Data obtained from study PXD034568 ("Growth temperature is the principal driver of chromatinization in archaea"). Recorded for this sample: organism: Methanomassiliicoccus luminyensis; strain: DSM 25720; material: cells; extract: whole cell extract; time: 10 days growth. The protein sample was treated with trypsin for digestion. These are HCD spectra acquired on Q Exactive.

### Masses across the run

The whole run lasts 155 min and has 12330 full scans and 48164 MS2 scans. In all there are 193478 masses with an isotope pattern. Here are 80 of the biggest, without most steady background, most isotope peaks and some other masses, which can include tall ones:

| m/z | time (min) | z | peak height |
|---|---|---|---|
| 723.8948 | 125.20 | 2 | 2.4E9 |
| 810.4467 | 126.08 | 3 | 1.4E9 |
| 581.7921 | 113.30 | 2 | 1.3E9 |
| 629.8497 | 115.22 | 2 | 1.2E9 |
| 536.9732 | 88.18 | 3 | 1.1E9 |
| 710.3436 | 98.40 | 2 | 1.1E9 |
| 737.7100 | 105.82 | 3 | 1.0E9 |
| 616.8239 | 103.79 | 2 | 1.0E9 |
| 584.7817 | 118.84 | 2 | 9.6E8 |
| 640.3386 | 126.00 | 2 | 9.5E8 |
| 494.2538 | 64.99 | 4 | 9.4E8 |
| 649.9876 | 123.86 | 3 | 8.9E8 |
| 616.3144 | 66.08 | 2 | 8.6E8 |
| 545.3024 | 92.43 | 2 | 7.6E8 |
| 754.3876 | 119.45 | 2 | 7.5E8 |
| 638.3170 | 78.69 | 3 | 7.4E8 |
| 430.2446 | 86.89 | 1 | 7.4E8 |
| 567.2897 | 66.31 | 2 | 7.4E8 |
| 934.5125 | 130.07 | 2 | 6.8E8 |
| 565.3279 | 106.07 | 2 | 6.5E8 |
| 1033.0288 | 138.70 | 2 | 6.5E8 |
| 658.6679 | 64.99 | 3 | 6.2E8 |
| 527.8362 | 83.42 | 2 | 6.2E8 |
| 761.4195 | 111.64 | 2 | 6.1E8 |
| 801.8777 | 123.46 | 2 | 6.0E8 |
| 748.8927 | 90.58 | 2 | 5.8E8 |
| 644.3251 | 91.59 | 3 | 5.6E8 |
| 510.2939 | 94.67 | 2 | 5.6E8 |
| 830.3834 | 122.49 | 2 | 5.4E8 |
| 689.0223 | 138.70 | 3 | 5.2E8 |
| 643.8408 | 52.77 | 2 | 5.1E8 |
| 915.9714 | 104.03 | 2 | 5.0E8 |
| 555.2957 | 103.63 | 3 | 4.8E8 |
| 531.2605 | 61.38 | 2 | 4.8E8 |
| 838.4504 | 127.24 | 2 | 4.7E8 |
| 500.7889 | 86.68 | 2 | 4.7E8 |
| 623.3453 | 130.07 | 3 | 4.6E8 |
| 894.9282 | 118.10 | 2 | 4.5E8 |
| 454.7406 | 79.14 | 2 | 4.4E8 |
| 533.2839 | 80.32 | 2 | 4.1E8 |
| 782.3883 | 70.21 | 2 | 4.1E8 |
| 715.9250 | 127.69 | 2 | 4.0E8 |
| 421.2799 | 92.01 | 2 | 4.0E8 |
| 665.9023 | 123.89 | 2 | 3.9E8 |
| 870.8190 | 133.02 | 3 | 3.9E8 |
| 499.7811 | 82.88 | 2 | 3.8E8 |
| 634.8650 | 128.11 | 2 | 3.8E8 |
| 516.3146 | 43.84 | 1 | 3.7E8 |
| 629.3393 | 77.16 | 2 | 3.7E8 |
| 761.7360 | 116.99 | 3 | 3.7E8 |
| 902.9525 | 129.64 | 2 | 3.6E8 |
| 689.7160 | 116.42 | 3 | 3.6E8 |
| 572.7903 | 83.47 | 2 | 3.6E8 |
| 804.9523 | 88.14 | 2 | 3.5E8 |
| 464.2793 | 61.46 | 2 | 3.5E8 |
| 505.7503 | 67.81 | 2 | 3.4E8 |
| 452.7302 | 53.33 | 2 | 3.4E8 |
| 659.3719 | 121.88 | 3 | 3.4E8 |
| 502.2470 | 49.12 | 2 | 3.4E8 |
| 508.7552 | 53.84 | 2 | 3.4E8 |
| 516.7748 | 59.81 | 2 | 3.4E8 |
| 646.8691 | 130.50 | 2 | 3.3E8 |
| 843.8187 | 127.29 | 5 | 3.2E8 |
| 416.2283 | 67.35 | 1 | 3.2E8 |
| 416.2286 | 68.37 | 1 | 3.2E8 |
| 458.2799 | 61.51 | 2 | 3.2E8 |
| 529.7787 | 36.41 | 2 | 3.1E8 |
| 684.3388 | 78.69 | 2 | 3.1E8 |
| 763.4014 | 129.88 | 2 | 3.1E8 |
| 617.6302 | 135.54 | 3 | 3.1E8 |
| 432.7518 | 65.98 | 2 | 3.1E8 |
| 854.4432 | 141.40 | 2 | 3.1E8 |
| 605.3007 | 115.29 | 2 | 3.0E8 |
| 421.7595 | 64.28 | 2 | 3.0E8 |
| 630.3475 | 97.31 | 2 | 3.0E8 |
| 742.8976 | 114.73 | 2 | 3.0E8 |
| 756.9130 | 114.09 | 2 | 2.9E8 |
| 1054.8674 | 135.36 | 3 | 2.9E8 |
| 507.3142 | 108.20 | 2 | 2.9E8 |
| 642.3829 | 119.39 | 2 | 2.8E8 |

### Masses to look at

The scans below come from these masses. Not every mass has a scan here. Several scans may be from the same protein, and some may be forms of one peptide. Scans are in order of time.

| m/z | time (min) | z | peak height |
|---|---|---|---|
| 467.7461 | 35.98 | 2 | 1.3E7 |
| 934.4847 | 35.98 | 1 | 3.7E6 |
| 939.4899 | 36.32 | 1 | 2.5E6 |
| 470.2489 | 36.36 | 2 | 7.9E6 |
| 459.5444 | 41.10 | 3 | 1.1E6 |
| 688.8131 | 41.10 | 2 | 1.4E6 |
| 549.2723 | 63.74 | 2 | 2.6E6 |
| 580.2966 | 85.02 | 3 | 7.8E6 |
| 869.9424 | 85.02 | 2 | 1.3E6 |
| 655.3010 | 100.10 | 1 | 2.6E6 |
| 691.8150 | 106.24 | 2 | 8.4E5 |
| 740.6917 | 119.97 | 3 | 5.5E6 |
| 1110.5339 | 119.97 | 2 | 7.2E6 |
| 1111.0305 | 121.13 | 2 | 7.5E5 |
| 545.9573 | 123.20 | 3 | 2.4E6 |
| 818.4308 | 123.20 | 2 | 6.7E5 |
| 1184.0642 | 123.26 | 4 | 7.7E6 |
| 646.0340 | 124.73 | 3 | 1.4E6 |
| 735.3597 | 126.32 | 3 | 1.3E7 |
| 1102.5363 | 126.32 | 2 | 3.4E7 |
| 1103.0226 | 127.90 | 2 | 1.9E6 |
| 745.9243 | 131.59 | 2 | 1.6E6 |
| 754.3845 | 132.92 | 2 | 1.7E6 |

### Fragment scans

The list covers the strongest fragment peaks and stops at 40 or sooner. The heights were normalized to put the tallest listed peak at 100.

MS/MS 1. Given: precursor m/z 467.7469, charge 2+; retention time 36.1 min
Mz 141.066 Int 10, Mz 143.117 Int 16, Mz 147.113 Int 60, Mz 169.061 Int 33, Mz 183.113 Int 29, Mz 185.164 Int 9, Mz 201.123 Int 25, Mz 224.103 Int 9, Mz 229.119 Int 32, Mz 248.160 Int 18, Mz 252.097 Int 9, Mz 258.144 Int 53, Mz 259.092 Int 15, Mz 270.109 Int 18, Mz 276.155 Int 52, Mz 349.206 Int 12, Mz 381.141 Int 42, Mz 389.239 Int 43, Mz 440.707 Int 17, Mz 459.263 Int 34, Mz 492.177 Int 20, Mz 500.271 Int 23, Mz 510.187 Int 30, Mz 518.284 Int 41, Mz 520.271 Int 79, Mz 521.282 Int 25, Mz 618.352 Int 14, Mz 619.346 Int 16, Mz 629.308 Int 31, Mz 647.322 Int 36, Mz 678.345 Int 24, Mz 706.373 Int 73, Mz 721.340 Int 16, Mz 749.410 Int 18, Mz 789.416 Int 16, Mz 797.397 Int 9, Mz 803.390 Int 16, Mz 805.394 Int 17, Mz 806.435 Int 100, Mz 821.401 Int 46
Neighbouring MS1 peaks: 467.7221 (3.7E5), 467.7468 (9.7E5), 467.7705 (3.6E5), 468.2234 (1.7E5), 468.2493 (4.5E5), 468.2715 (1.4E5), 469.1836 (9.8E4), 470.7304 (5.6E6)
Proposed sequence: LDSVGNTTK
Chance of being right: 98%
Alternative assignments: nothing close
From: K(+)-insensitive pyrophosphate-energized proton pump (hppA, R9T563, Methanomassiliicoccus intestinalis)
Ions assigned:
mz,ion
147.113,y1
201.123,a2
229.119,b2
248.160,y2
349.206,y3
520.271,y5
619.346,y6
706.373,y7
803.390,y8-H2O
821.401,y8

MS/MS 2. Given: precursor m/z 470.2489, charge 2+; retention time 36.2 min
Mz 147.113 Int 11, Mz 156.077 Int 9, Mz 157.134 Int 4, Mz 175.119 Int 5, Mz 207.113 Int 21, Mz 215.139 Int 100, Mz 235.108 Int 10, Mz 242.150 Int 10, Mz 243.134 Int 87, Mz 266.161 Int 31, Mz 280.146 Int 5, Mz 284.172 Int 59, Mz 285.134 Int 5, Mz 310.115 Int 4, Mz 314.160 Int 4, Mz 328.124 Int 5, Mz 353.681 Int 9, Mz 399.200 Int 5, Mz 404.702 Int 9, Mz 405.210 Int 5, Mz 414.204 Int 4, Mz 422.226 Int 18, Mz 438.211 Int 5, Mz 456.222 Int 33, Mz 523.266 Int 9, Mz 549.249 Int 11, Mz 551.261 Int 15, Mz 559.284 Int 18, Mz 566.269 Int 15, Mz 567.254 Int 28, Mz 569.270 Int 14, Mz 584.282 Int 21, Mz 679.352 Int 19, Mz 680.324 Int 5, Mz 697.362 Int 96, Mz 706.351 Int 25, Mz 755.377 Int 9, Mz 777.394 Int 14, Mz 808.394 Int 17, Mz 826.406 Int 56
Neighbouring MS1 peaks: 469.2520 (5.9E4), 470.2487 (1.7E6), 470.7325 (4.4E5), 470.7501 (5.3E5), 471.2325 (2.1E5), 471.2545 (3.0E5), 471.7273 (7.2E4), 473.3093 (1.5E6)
Proposed sequence: IELQGDHK
Chance of being right: 99%
Alternative assignments: nothing close
From: Protein translation factor SUI1 homolog (MMINT_04400, R9T852, Methanomassiliicoccus intestinalis)
Ions assigned:
mz,ion
147.113,y1
215.139,a2
242.150,int LQ
243.134,b2
266.161,y2-H2O
284.172,y2
310.115,int GDH
399.200,y3
404.702,y7-H2O++
438.211,y4-H2O
456.222,y4
566.269,y5-H2O
567.254,y5-NH3
584.282,y5
679.352,y6-H2O
697.362,y6
808.394,y7-H2O
826.406,y7

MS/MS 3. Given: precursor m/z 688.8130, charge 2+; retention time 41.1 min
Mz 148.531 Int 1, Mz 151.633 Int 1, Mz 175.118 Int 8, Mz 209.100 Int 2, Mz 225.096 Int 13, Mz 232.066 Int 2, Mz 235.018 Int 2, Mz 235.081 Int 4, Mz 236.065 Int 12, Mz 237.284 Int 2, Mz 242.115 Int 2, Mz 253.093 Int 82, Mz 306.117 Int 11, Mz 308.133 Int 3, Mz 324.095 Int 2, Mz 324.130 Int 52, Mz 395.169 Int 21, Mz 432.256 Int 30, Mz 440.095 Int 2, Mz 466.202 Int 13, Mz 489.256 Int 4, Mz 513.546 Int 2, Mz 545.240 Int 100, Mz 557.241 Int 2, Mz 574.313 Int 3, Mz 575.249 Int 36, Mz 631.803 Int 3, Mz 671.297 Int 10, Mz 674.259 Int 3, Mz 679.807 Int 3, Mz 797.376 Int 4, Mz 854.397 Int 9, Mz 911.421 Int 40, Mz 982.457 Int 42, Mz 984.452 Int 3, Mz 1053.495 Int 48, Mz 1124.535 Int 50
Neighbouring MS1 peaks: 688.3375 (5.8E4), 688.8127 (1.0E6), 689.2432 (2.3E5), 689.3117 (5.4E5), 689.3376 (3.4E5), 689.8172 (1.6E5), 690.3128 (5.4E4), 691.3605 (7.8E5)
Proposed sequence: DHAAAGGSYDTGVR
Chance of being right: 99%
Alternative assignments: nothing close
From: Lysine--tRNA ligase (lysK, R9TB33, Methanomassiliicoccus intestinalis)
Ions assigned:
mz,ion
175.118,y1
225.096,a2
235.081,b2-H2O
253.093,b2
306.117,b3-H2O
324.130,b3
395.169,b4
432.256,y4
466.202,b5
679.807,precursor-H2O++
797.376,y7
854.397,y8
911.421,y9
982.457,y10
1053.495,y11
1124.535,y12

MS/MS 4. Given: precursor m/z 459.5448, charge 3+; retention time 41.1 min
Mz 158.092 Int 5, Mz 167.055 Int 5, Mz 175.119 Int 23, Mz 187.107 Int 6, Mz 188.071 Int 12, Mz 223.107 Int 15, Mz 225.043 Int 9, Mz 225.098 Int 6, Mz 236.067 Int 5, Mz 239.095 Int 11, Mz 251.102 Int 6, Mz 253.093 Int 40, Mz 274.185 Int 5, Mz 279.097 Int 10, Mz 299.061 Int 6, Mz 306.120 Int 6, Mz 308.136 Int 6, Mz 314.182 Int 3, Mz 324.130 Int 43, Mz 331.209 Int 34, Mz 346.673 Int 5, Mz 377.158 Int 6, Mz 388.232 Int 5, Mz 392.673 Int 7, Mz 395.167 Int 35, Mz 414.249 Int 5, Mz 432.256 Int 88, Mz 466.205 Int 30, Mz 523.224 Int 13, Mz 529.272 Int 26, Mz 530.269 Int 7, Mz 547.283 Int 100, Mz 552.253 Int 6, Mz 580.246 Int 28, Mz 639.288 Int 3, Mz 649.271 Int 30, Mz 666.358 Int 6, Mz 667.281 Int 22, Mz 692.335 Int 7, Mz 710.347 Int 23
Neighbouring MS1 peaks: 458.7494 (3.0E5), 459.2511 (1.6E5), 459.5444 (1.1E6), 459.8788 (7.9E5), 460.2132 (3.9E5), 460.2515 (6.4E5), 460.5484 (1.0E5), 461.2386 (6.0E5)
The same neutral mass as scan 3, at another charge and at about the same time. Recurring here: that scan's b2, b3, b4, b5, y1 and y4.
Proposed sequence: DHAAAGGSYDTGVR
Chance of being right: 99%
Alternative assignments: nothing close
From: Lysine--tRNA ligase (lysK, R9TB33, Methanomassiliicoccus intestinalis)
Ions assigned:
mz,ion
158.092,y1-NH3
175.119,y1
223.107,int SY-CO
225.098,a2
251.102,int SY
253.093,b2
274.185,y2
279.097,int YD
306.120,b3-H2O
314.182,y3-NH3
324.130,b3
331.209,y3
346.673,y6-H2O++
377.158,b4-H2O
395.167,b4
414.249,y4-H2O
432.256,y4
466.205,b5
523.224,b6
529.272,y5-H2O
547.283,y5
552.253,a7
580.246,b7
639.288,a8
649.271,b8-H2O
667.281,b8
692.335,y6-H2O
710.347,y6

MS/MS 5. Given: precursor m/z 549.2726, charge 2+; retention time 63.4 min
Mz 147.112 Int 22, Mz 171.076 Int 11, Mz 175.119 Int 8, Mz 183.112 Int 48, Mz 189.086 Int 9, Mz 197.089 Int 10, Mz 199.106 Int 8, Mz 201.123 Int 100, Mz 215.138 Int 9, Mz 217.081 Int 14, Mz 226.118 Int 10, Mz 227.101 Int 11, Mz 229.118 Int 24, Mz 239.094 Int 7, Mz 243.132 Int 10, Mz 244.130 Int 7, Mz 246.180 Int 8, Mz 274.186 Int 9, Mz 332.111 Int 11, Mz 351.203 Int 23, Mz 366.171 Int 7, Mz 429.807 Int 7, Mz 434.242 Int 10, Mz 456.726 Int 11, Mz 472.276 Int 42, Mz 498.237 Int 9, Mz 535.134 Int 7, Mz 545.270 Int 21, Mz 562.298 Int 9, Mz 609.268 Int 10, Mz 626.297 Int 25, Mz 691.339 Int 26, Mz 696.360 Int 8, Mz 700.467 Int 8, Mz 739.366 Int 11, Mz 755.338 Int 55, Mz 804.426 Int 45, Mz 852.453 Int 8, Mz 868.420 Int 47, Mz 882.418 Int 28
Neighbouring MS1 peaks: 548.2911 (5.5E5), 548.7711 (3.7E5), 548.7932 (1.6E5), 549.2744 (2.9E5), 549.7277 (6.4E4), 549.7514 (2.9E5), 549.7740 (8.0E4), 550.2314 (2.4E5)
Proposed sequence: EVLEQM[Oxidation]GFK as its M+1 isotope
Chance of being right: 99%
Alternative assignments: nothing close
From: Protein translation factor SUI1 homolog (MMINT_04400, R9T852, Methanomassiliicoccus intestinalis)
Ions assigned:
mz,ion
147.112,y1
201.123,a2
215.138,int LE-CO
229.118,b2
243.132,int LE
351.203,y3
434.242,y4-CH4SO
498.237,y4
562.298,y5-CH4SO
609.268,y5-NH3
626.297,y5
691.339,y6-CH4SO
739.366,b7-CH4SO
755.338,y6
804.426,y7-CH4SO
868.420,y7

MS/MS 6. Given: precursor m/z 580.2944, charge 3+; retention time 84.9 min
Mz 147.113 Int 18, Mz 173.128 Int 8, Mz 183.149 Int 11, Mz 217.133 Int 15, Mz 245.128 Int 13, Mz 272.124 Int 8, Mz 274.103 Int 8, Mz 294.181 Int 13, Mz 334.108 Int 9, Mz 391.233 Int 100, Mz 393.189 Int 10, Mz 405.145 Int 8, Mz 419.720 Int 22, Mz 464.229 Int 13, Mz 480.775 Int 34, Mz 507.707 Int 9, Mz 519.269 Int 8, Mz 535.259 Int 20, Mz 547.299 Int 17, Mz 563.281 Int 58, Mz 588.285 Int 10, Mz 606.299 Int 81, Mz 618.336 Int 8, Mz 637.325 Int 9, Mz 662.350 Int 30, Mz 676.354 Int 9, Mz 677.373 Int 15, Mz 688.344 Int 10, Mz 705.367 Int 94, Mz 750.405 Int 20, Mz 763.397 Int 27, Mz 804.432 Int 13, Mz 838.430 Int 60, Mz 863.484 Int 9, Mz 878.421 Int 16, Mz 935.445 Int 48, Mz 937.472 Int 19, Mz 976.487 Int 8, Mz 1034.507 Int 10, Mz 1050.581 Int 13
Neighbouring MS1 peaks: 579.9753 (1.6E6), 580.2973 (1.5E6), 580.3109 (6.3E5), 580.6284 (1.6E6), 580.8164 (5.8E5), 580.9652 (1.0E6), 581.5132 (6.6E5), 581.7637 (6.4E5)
Proposed sequence: SPAHAAAVVGDTVGDPFK
Chance of being right: 99%
Alternative assignments: nothing close
From: K(+)-insensitive pyrophosphate-energized proton pump (hppA, R9T563, Methanomassiliicoccus intestinalis)
Ions assigned:
mz,ion
147.113,y1
217.133,int PF-CO
245.128,int PF
272.124,int VGD
274.103,int GDT
294.181,y2
391.233,y3
393.189,b4
464.229,b5
519.269,int PAHAAA
535.259,b6
563.281,y5
588.285,b7-H2O
606.299,b7
662.350,y6
677.373,a8
705.367,b8
763.397,y7
804.432,b9
878.421,y8
935.445,y9
976.487,b11
1034.507,y10

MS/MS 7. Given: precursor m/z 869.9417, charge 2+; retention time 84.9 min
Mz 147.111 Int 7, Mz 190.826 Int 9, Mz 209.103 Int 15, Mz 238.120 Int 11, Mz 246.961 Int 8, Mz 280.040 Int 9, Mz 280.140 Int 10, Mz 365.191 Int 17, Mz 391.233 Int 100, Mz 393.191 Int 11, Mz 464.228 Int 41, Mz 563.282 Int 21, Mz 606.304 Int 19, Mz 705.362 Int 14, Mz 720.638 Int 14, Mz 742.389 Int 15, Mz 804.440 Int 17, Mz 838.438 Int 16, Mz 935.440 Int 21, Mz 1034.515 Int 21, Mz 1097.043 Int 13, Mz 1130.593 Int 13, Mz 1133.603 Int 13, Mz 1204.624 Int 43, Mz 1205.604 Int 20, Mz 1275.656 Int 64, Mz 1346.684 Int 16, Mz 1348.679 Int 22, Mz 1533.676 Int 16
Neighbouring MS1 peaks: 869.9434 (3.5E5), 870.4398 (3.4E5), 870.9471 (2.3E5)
The same neutral mass as scan 6, at another charge and at about the same time. The peaks in common include scan 6's b7, b8, b9, y1, y3, y5, y9 and y10.
Proposed sequence: SPAHAAAVVGDTVGDPFK
Chance of being right: 99%
Alternative assignments: nothing close
From: K(+)-insensitive pyrophosphate-energized proton pump (hppA, R9T563, Methanomassiliicoccus intestinalis)
Ions assigned:
mz,ion
147.111,y1
209.103,int AH
238.120,b3-H2O
280.140,int AHA
365.191,a4
391.233,y3
393.191,b4
464.228,b5
563.282,y5
606.304,b7
705.362,b8
742.389,y15++
804.440,b9
935.440,y9
1034.515,y10
1133.603,y11
1204.624,y12
1275.656,y13
1346.684,y14

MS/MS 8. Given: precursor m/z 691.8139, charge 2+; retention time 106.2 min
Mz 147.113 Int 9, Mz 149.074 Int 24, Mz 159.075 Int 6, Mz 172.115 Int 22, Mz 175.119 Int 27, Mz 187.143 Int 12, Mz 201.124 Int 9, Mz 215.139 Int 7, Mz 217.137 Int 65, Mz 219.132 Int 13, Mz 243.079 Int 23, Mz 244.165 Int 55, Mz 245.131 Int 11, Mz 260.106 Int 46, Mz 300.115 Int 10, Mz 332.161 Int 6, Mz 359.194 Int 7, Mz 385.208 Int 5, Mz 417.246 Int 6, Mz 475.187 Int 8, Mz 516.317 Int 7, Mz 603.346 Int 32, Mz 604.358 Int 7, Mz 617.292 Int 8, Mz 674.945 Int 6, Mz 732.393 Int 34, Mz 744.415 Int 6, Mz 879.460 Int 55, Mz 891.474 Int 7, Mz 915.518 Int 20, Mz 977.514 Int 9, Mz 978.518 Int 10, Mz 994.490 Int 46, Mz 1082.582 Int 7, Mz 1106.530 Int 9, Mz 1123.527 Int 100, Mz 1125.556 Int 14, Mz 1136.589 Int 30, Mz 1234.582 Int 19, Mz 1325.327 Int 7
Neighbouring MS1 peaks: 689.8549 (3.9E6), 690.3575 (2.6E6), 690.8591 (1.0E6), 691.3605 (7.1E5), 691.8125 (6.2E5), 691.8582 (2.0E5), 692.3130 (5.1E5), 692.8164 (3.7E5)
Proposed sequence: MQEDFESVLER
Chance of being right: 99%
Alternative assignments: nothing close
From: CO-methylating acetyl-CoA synthase (MMINT_19140, R9TBW4, Methanomassiliicoccus intestinalis)
Ions assigned:
mz,ion
175.119,y1
243.079,b2-NH3
260.106,b2
417.246,y3
516.317,y4
603.346,y5
617.292,y10-H2O++
732.393,y6
879.460,y7
994.490,y8
1123.527,y9
1234.582,y10-NH3

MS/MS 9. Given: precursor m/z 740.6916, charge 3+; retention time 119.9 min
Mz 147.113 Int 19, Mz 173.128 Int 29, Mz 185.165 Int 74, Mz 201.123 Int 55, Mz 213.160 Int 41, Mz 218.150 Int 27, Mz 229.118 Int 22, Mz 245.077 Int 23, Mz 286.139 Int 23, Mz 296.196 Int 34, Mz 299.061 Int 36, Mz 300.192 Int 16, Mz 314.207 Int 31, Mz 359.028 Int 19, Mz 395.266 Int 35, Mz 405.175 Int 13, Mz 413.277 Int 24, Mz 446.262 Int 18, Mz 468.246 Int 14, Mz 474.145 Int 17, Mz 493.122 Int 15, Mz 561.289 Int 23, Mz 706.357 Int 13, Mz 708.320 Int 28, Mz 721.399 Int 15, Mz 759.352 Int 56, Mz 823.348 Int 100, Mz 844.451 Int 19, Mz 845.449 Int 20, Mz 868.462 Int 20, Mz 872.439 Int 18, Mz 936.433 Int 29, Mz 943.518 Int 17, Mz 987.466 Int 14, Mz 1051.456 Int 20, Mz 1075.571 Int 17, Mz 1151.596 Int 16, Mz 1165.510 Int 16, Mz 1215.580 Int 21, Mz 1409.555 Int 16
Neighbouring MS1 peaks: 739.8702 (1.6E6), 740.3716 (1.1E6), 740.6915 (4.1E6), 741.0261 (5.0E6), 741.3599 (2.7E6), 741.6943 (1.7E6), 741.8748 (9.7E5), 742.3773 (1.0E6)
Proposed sequence: IVTVVEGIDENDIDM[Oxidation]DDLAK
Chance of being right: 99%
Alternative assignments: nothing close
From: Protein translation factor SUI1 homolog (MMINT_04400, R9T852, Methanomassiliicoccus intestinalis)
Ions assigned:
mz,ion
147.113,y1
185.165,a2
201.123,y2-NH3
213.160,b2
218.150,y2
229.118,int VE
245.077,int DE
286.139,int VEG
296.196,b3-H2O
300.192,int VTV
314.207,b3
395.266,b4-H2O
413.277,b4
446.262,y4
474.145,int DEND
493.122,int DM[Oxidation]DD
561.289,y5
708.320,y6
759.352,y7-CH4SO
823.348,y7
872.439,y8-CH4SO
936.433,y8
987.466,y9-CH4SO
1051.456,y9
1151.596,b11-H2O
1165.510,y10
1409.555,y12

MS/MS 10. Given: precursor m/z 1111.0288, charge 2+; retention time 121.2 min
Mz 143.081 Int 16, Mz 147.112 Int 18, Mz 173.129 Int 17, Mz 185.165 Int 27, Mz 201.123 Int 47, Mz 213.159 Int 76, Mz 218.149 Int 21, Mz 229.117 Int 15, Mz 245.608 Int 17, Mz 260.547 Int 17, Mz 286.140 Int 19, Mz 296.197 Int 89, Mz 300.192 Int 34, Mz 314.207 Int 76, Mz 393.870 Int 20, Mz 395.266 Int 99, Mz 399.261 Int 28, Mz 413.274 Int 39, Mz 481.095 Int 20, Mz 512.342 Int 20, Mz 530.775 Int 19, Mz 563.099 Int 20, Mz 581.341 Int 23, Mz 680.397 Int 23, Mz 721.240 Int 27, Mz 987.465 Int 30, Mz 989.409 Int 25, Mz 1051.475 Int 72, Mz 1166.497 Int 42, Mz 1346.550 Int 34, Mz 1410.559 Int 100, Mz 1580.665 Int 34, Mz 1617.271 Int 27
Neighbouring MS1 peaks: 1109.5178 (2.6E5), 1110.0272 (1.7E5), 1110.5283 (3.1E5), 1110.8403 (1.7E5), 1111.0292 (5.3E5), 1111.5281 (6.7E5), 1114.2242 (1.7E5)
Compared with scan 9, the neutral mass is about 0.99 Da heavier. Recurring here: that scan's b2, b3, b4, y1, y2 and y9. Moved by the same mass: scan 9's y10 to 1166.497, y12 to 1410.559.
Proposed sequence: IVTVVEGIDEN[Deamidated]DIDM[Oxidation]DDLAK
Chance of being right: 95%
Alternative assignments: nothing close
From: Protein translation factor SUI1 homolog (MMINT_04400, R9T852, Methanomassiliicoccus intestinalis)
Ions assigned:
mz,ion
147.112,y1
185.165,a2
201.123,y2-NH3
213.159,b2
218.149,y2
229.117,int VE
286.140,int VEG
296.197,b3-H2O
300.192,int VTV
314.207,b3
395.266,b4-H2O
399.261,int VTVV
413.274,b4
512.342,b5
680.397,b7-H2O
987.465,y9-CH4SO
1051.475,y9
1166.497,y10
1346.550,y12-CH4SO
1410.559,y12
1580.665,y14

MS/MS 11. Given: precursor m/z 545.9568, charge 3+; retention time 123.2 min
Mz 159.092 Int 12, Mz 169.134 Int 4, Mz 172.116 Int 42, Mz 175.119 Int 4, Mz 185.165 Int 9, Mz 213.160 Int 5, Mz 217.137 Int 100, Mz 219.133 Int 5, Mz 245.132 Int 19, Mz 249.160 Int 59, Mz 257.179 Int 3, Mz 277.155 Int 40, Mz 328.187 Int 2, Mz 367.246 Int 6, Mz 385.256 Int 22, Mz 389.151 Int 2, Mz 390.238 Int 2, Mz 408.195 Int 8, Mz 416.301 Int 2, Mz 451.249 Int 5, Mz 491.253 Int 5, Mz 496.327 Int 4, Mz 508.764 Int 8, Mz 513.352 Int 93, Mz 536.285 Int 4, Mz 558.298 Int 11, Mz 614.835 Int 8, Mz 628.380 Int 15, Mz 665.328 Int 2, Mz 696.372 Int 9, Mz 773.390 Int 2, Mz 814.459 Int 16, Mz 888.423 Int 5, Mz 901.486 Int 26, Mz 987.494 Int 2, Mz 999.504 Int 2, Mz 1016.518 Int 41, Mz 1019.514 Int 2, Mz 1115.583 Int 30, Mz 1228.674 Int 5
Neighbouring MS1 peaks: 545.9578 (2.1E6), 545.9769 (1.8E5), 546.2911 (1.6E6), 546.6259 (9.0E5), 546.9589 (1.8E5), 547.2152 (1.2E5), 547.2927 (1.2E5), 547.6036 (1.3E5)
Proposed sequence: MIYLVDSWDPLRK
Chance of being right: 99%
Alternative assignments: nothing close
From: Lysine--tRNA ligase (lysK, R9TB33, Methanomassiliicoccus intestinalis)
Ions assigned:
mz,ion
159.092,imm W
185.165,int LV-CO
213.160,int LV
217.137,a2
245.132,b2
249.160,int IY-CO
257.179,y4++
277.155,int IY
328.187,int LVD
367.246,int PLR
390.238,int IYL
408.195,b3
416.301,y3
451.249,y7++
491.253,int YLVD
496.327,y4-NH3
508.764,y8++
513.352,y4
558.298,y9++
614.835,y10++
628.380,y5
696.372,y11++
814.459,y6
901.486,y7
999.504,y8-NH3
1016.518,y8
1115.583,y9
1228.674,y10

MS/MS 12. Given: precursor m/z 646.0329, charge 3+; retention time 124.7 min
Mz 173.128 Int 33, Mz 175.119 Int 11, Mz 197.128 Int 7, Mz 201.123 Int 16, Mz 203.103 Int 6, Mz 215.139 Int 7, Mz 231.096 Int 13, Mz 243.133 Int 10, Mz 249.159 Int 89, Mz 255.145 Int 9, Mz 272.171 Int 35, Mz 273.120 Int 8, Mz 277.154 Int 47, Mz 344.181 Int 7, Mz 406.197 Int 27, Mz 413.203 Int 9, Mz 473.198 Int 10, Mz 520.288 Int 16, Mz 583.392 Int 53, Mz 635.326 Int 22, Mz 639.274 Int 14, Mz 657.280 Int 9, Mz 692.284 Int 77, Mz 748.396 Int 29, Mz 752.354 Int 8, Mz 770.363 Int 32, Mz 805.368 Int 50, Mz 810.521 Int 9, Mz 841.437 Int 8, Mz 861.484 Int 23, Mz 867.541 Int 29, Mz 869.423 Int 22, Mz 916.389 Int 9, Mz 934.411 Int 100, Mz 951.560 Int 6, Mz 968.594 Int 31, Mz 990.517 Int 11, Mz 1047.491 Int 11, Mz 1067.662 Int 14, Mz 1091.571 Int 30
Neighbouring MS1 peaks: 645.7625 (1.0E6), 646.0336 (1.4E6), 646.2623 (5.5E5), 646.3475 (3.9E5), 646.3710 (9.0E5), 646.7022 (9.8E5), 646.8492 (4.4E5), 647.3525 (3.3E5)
Proposed sequence: HGMFPSLVVTGNIPVVIR
Chance of being right: 99%
Alternative assignments: nothing close
From: 5-formaminoimidazole-4-carboxamide-1-(Beta)-D-ribofuranosyl 5'-monophosphate synthetase (purP, R9T498, Methanomassiliicoccus intestinalis)
Ions assigned:
mz,ion
175.119,y1
273.120,int TGN
473.198,b4
583.392,y5
639.274,b6-H2O
657.280,b6
752.354,b7-H2O
770.363,b7
810.521,y7
841.437,a8
867.541,y8
869.423,b8
951.560,y9-NH3
968.594,y9
1067.662,y10

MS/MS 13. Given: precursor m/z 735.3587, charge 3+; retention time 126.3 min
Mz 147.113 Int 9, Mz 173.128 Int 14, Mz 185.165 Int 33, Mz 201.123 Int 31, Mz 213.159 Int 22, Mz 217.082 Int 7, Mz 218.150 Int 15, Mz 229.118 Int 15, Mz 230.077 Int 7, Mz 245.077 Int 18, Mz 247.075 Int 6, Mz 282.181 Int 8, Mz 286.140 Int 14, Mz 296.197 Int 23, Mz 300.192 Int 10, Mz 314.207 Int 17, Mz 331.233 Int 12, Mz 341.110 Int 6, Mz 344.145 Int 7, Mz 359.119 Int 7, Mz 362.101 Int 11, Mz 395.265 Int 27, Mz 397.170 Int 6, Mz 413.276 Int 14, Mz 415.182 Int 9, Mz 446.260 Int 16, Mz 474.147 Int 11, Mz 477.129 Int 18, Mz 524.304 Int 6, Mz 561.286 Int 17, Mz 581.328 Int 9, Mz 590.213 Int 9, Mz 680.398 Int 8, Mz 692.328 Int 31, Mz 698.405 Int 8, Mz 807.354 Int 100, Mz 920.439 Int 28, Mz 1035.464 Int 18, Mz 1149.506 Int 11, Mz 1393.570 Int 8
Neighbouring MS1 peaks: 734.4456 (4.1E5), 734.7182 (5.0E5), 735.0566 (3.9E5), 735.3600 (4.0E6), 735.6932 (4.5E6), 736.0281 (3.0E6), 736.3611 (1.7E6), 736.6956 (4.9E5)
Relative to scan 9, the neutral mass is about 16.00 Da lighter. Recurring here: scan 9's b2, b3, b4, y1, y2, y4 and y5. Shifted by that mass: that scan's y6 to 692.328, y7 to 807.354, y8 to 920.439, y9 to 1035.464, y10 to 1149.506.
Proposed sequence: IVTVVEGIDENDIDMDDLAK
Chance of being right: 99%
Alternative assignments: nothing close
From: Protein translation factor SUI1 homolog (MMINT_04400, R9T852, Methanomassiliicoccus intestinalis)
Ions assigned:
mz,ion
147.113,y1
185.165,a2
201.123,y2-NH3
213.159,b2
217.082,int DE-CO
218.150,y2
229.118,int VE
230.077,int ND
245.077,int DE
247.075,int DM
282.181,int VTV-H2O
286.140,int VEG
296.197,b3-H2O
300.192,int VTV
314.207,b3
331.233,y3
341.110,int DEN-H2O
344.145,int DID
359.119,int DEN
362.101,int DMD
395.265,b4-H2O
413.276,b4
415.182,int EGID
446.260,y4
474.147,int DEND
477.129,int DMDD
561.286,y5
680.398,b7-H2O
692.328,y6
698.405,b7
807.354,y7
920.439,y8
1035.464,y9
1149.506,y10
1393.570,y12

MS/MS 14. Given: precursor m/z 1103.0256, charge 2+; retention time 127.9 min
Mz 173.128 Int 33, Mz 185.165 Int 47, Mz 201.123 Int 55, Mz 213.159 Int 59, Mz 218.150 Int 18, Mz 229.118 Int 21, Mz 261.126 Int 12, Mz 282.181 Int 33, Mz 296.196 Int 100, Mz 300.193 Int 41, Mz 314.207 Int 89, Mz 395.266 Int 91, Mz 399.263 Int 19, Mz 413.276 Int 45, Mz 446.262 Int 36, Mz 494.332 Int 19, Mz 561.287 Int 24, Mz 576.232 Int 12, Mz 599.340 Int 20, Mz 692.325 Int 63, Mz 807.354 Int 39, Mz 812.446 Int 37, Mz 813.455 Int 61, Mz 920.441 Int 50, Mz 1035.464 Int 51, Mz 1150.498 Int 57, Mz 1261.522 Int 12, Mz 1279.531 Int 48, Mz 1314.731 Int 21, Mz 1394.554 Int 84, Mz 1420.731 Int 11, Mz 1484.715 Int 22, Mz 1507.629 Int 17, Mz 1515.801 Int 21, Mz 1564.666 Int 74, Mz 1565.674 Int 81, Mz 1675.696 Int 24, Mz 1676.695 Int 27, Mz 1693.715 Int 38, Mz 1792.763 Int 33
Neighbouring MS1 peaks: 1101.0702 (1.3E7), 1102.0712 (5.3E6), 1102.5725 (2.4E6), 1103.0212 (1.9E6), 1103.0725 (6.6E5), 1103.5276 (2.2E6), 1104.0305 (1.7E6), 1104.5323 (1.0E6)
Against scan 13, this peptide measures about 0.98 Da heavier. Shared peaks include scan 13's b4, y2, y4, y5, y6, y7, y8 and y9. Shifted by that mass: scan 13's y10 to 1150.498, y12 to 1394.554.
Proposed sequence: IVTVVEGIDEN[Deamidated]DIDMDDLAK
Chance of being right: 99%
Alternative assignments: nothing close
From: Protein translation factor SUI1 homolog (MMINT_04400, R9T852, Methanomassiliicoccus intestinalis)
Ions assigned:
mz,ion
185.165,a2
201.123,y2-NH3
213.159,b2
218.150,y2
229.118,int VE
282.181,int VTV-H2O
296.196,b3-H2O
300.193,int VTV
314.207,b3
395.266,b4-H2O
413.276,b4
446.262,y4
494.332,b5-H2O
561.287,y5
692.325,y6
807.354,y7
920.441,y8
1035.464,y9
1150.498,y10
1261.522,y11-H2O
1279.531,y11
1394.554,y12
1507.629,y13
1564.666,y14
1565.674,y14 isotope
1675.696,y15-H2O
1676.695,y15-NH3
1693.715,y15
1792.763,y16

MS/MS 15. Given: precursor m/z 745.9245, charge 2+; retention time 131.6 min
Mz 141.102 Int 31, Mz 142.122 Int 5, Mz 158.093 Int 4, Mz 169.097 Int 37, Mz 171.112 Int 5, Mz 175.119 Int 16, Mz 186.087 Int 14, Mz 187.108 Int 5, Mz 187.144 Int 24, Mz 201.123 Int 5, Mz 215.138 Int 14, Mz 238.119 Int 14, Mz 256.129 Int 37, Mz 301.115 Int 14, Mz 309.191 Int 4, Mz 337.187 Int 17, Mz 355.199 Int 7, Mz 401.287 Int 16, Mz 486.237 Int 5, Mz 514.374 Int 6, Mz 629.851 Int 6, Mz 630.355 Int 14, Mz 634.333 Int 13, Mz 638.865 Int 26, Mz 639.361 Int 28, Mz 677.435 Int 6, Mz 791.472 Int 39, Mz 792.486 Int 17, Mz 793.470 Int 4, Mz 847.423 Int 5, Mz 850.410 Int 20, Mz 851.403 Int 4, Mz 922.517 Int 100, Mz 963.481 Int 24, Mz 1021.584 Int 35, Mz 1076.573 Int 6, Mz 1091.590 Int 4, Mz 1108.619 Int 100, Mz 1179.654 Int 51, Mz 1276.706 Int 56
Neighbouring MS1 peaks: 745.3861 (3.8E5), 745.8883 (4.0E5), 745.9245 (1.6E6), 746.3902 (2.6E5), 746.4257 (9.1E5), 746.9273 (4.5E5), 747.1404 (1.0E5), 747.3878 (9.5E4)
Proposed sequence: ITPAAVM[Oxidation]NYIILR
Chance of being right: 99%
Alternative assignments: nothing close
From: Lysine--tRNA ligase (lysK, R9TB33, Methanomassiliicoccus intestinalis)
Ions assigned:
mz,ion
141.102,int PA-CO
158.093,y1-NH3
169.097,int PA
171.112,int AV
175.119,y1
187.144,a2
215.138,b2
401.287,y3
486.237,int PAAVM[Oxidation]
514.374,y4
638.865,y11++
639.361,y11++ isotope
677.435,y5
791.472,y6
1091.590,y9-NH3
1108.619,y9
1179.654,y10
1276.706,y11

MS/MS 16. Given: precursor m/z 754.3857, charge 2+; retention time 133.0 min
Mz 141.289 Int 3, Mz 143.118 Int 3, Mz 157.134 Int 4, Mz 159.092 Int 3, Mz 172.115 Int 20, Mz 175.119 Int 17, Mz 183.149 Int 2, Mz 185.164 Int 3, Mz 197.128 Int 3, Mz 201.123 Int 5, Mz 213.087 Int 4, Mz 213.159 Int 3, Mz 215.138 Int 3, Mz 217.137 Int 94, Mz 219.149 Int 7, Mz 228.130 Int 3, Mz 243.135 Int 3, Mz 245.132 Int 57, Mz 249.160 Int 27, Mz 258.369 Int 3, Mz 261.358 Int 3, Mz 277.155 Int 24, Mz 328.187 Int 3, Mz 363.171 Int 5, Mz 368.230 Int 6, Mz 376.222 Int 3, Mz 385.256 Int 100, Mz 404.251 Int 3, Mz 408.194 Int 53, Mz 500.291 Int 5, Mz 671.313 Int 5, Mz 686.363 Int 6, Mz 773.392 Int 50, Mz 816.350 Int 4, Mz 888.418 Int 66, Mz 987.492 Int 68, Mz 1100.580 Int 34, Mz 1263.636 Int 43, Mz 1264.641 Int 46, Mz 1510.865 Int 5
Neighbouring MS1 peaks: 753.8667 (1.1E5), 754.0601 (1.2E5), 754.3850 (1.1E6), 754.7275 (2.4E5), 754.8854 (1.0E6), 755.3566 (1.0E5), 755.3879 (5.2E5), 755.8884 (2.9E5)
Compared with scan 11, the neutral mass is about 128.09 Da lighter. Shared peaks include scan 11's b2 and b3. Moved by the same mass: scan 11's y4 to 385.256 (y3 here), y6 to 686.363 (y5 here), y7 to 773.392 (y6 here), y8 to 888.418 (y7 here), y9 to 987.492 (y8 here).
Proposed sequence: MIYLVDSWDPLR
Chance of being right: 99%
Alternative assignments: nothing close
From: Lysine--tRNA ligase (lysK, R9TB33, Methanomassiliicoccus intestinalis)
Ions assigned:
mz,ion
159.092,imm W
175.119,y1
185.164,int LV-CO
213.087,int DP
213.159,int LV
217.137,a2
245.132,b2
249.160,int IY-CO
277.155,int IY
328.187,int LVD
368.230,y3-NH3
376.222,int YLV
385.256,y3
408.194,b3
686.363,y5
773.392,y6
888.418,y7
987.492,y8
1100.580,y9
1263.636,y10
1264.641,y10 isotope

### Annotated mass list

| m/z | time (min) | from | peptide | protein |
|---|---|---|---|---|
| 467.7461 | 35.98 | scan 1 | LDSVGNTTK | hppA |
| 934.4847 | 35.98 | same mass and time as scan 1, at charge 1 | LDSVGNTTK | hppA |
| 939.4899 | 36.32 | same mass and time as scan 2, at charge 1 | IELQGDHK | Protein translation factor SUI1 homolog (R9T852) |
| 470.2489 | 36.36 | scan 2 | IELQGDHK | Protein translation factor SUI1 homolog (R9T852) |
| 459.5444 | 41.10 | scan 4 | DHAAAGGSYDTGVR | lysK |
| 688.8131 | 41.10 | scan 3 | DHAAAGGSYDTGVR | lysK |
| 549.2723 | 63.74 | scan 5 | EVLEQM[Oxidation]GFK as its M+1 isotope | Protein translation factor SUI1 homolog (R9T852) |
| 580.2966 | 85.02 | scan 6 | SPAHAAAVVGDTVGDPFK | hppA |
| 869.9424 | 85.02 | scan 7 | SPAHAAAVVGDTVGDPFK | hppA |
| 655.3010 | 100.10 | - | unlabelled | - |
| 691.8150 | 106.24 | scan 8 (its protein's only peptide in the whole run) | MQEDFESVLER | CO-methylating acetyl-CoA synthase (R9TBW4) (rests on one peptide) |
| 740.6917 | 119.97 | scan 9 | IVTVVEGIDENDIDM[Oxidation]DDLAK | Protein translation factor SUI1 homolog (R9T852) |
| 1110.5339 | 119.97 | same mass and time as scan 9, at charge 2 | IVTVVEGIDENDIDM[Oxidation]DDLAK | Protein translation factor SUI1 homolog (R9T852) |
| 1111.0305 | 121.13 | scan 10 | IVTVVEGIDEN[Deamidated]DIDM[Oxidation]DDLAK | Protein translation factor SUI1 homolog (R9T852) |
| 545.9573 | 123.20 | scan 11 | MIYLVDSWDPLRK | lysK |
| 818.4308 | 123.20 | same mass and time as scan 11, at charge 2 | MIYLVDSWDPLRK | lysK |
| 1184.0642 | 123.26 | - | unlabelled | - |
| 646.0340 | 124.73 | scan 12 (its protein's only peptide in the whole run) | HGMFPSLVVTGNIPVVIR | purP (rests on one peptide) |
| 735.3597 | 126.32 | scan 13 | IVTVVEGIDENDIDMDDLAK | Protein translation factor SUI1 homolog (R9T852) |
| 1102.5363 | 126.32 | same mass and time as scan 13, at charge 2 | IVTVVEGIDENDIDMDDLAK | Protein translation factor SUI1 homolog (R9T852) |
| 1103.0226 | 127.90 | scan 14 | IVTVVEGIDEN[Deamidated]DIDMDDLAK | Protein translation factor SUI1 homolog (R9T852) |
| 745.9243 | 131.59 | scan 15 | ITPAAVM[Oxidation]NYIILR | lysK |
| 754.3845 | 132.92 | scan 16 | MIYLVDSWDPLR | lysK |

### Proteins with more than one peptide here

- Scans 1, 6 and 7: 2 peptides of K(+)-insensitive pyrophosphate-energized proton pump (hppA, R9T563, Methanomassiliicoccus intestinalis). These scans cover residues 473-481 and 679-696 of its 728 residues.
- Scans 2, 5, 9, 10, 13 and 14: 3 peptides of Protein translation factor SUI1 homolog (MMINT_04400, R9T852, Methanomassiliicoccus intestinalis). These scans cover residues 39-58, 75-82 and 87-95 of its 99 residues.
- Scans 3, 4, 11, 15 and 16: 4 peptides of Lysine--tRNA ligase (lysK, R9TB33, Methanomassiliicoccus intestinalis). These scans cover residues 57-69, 232-245 and 288-300 of its 514 residues.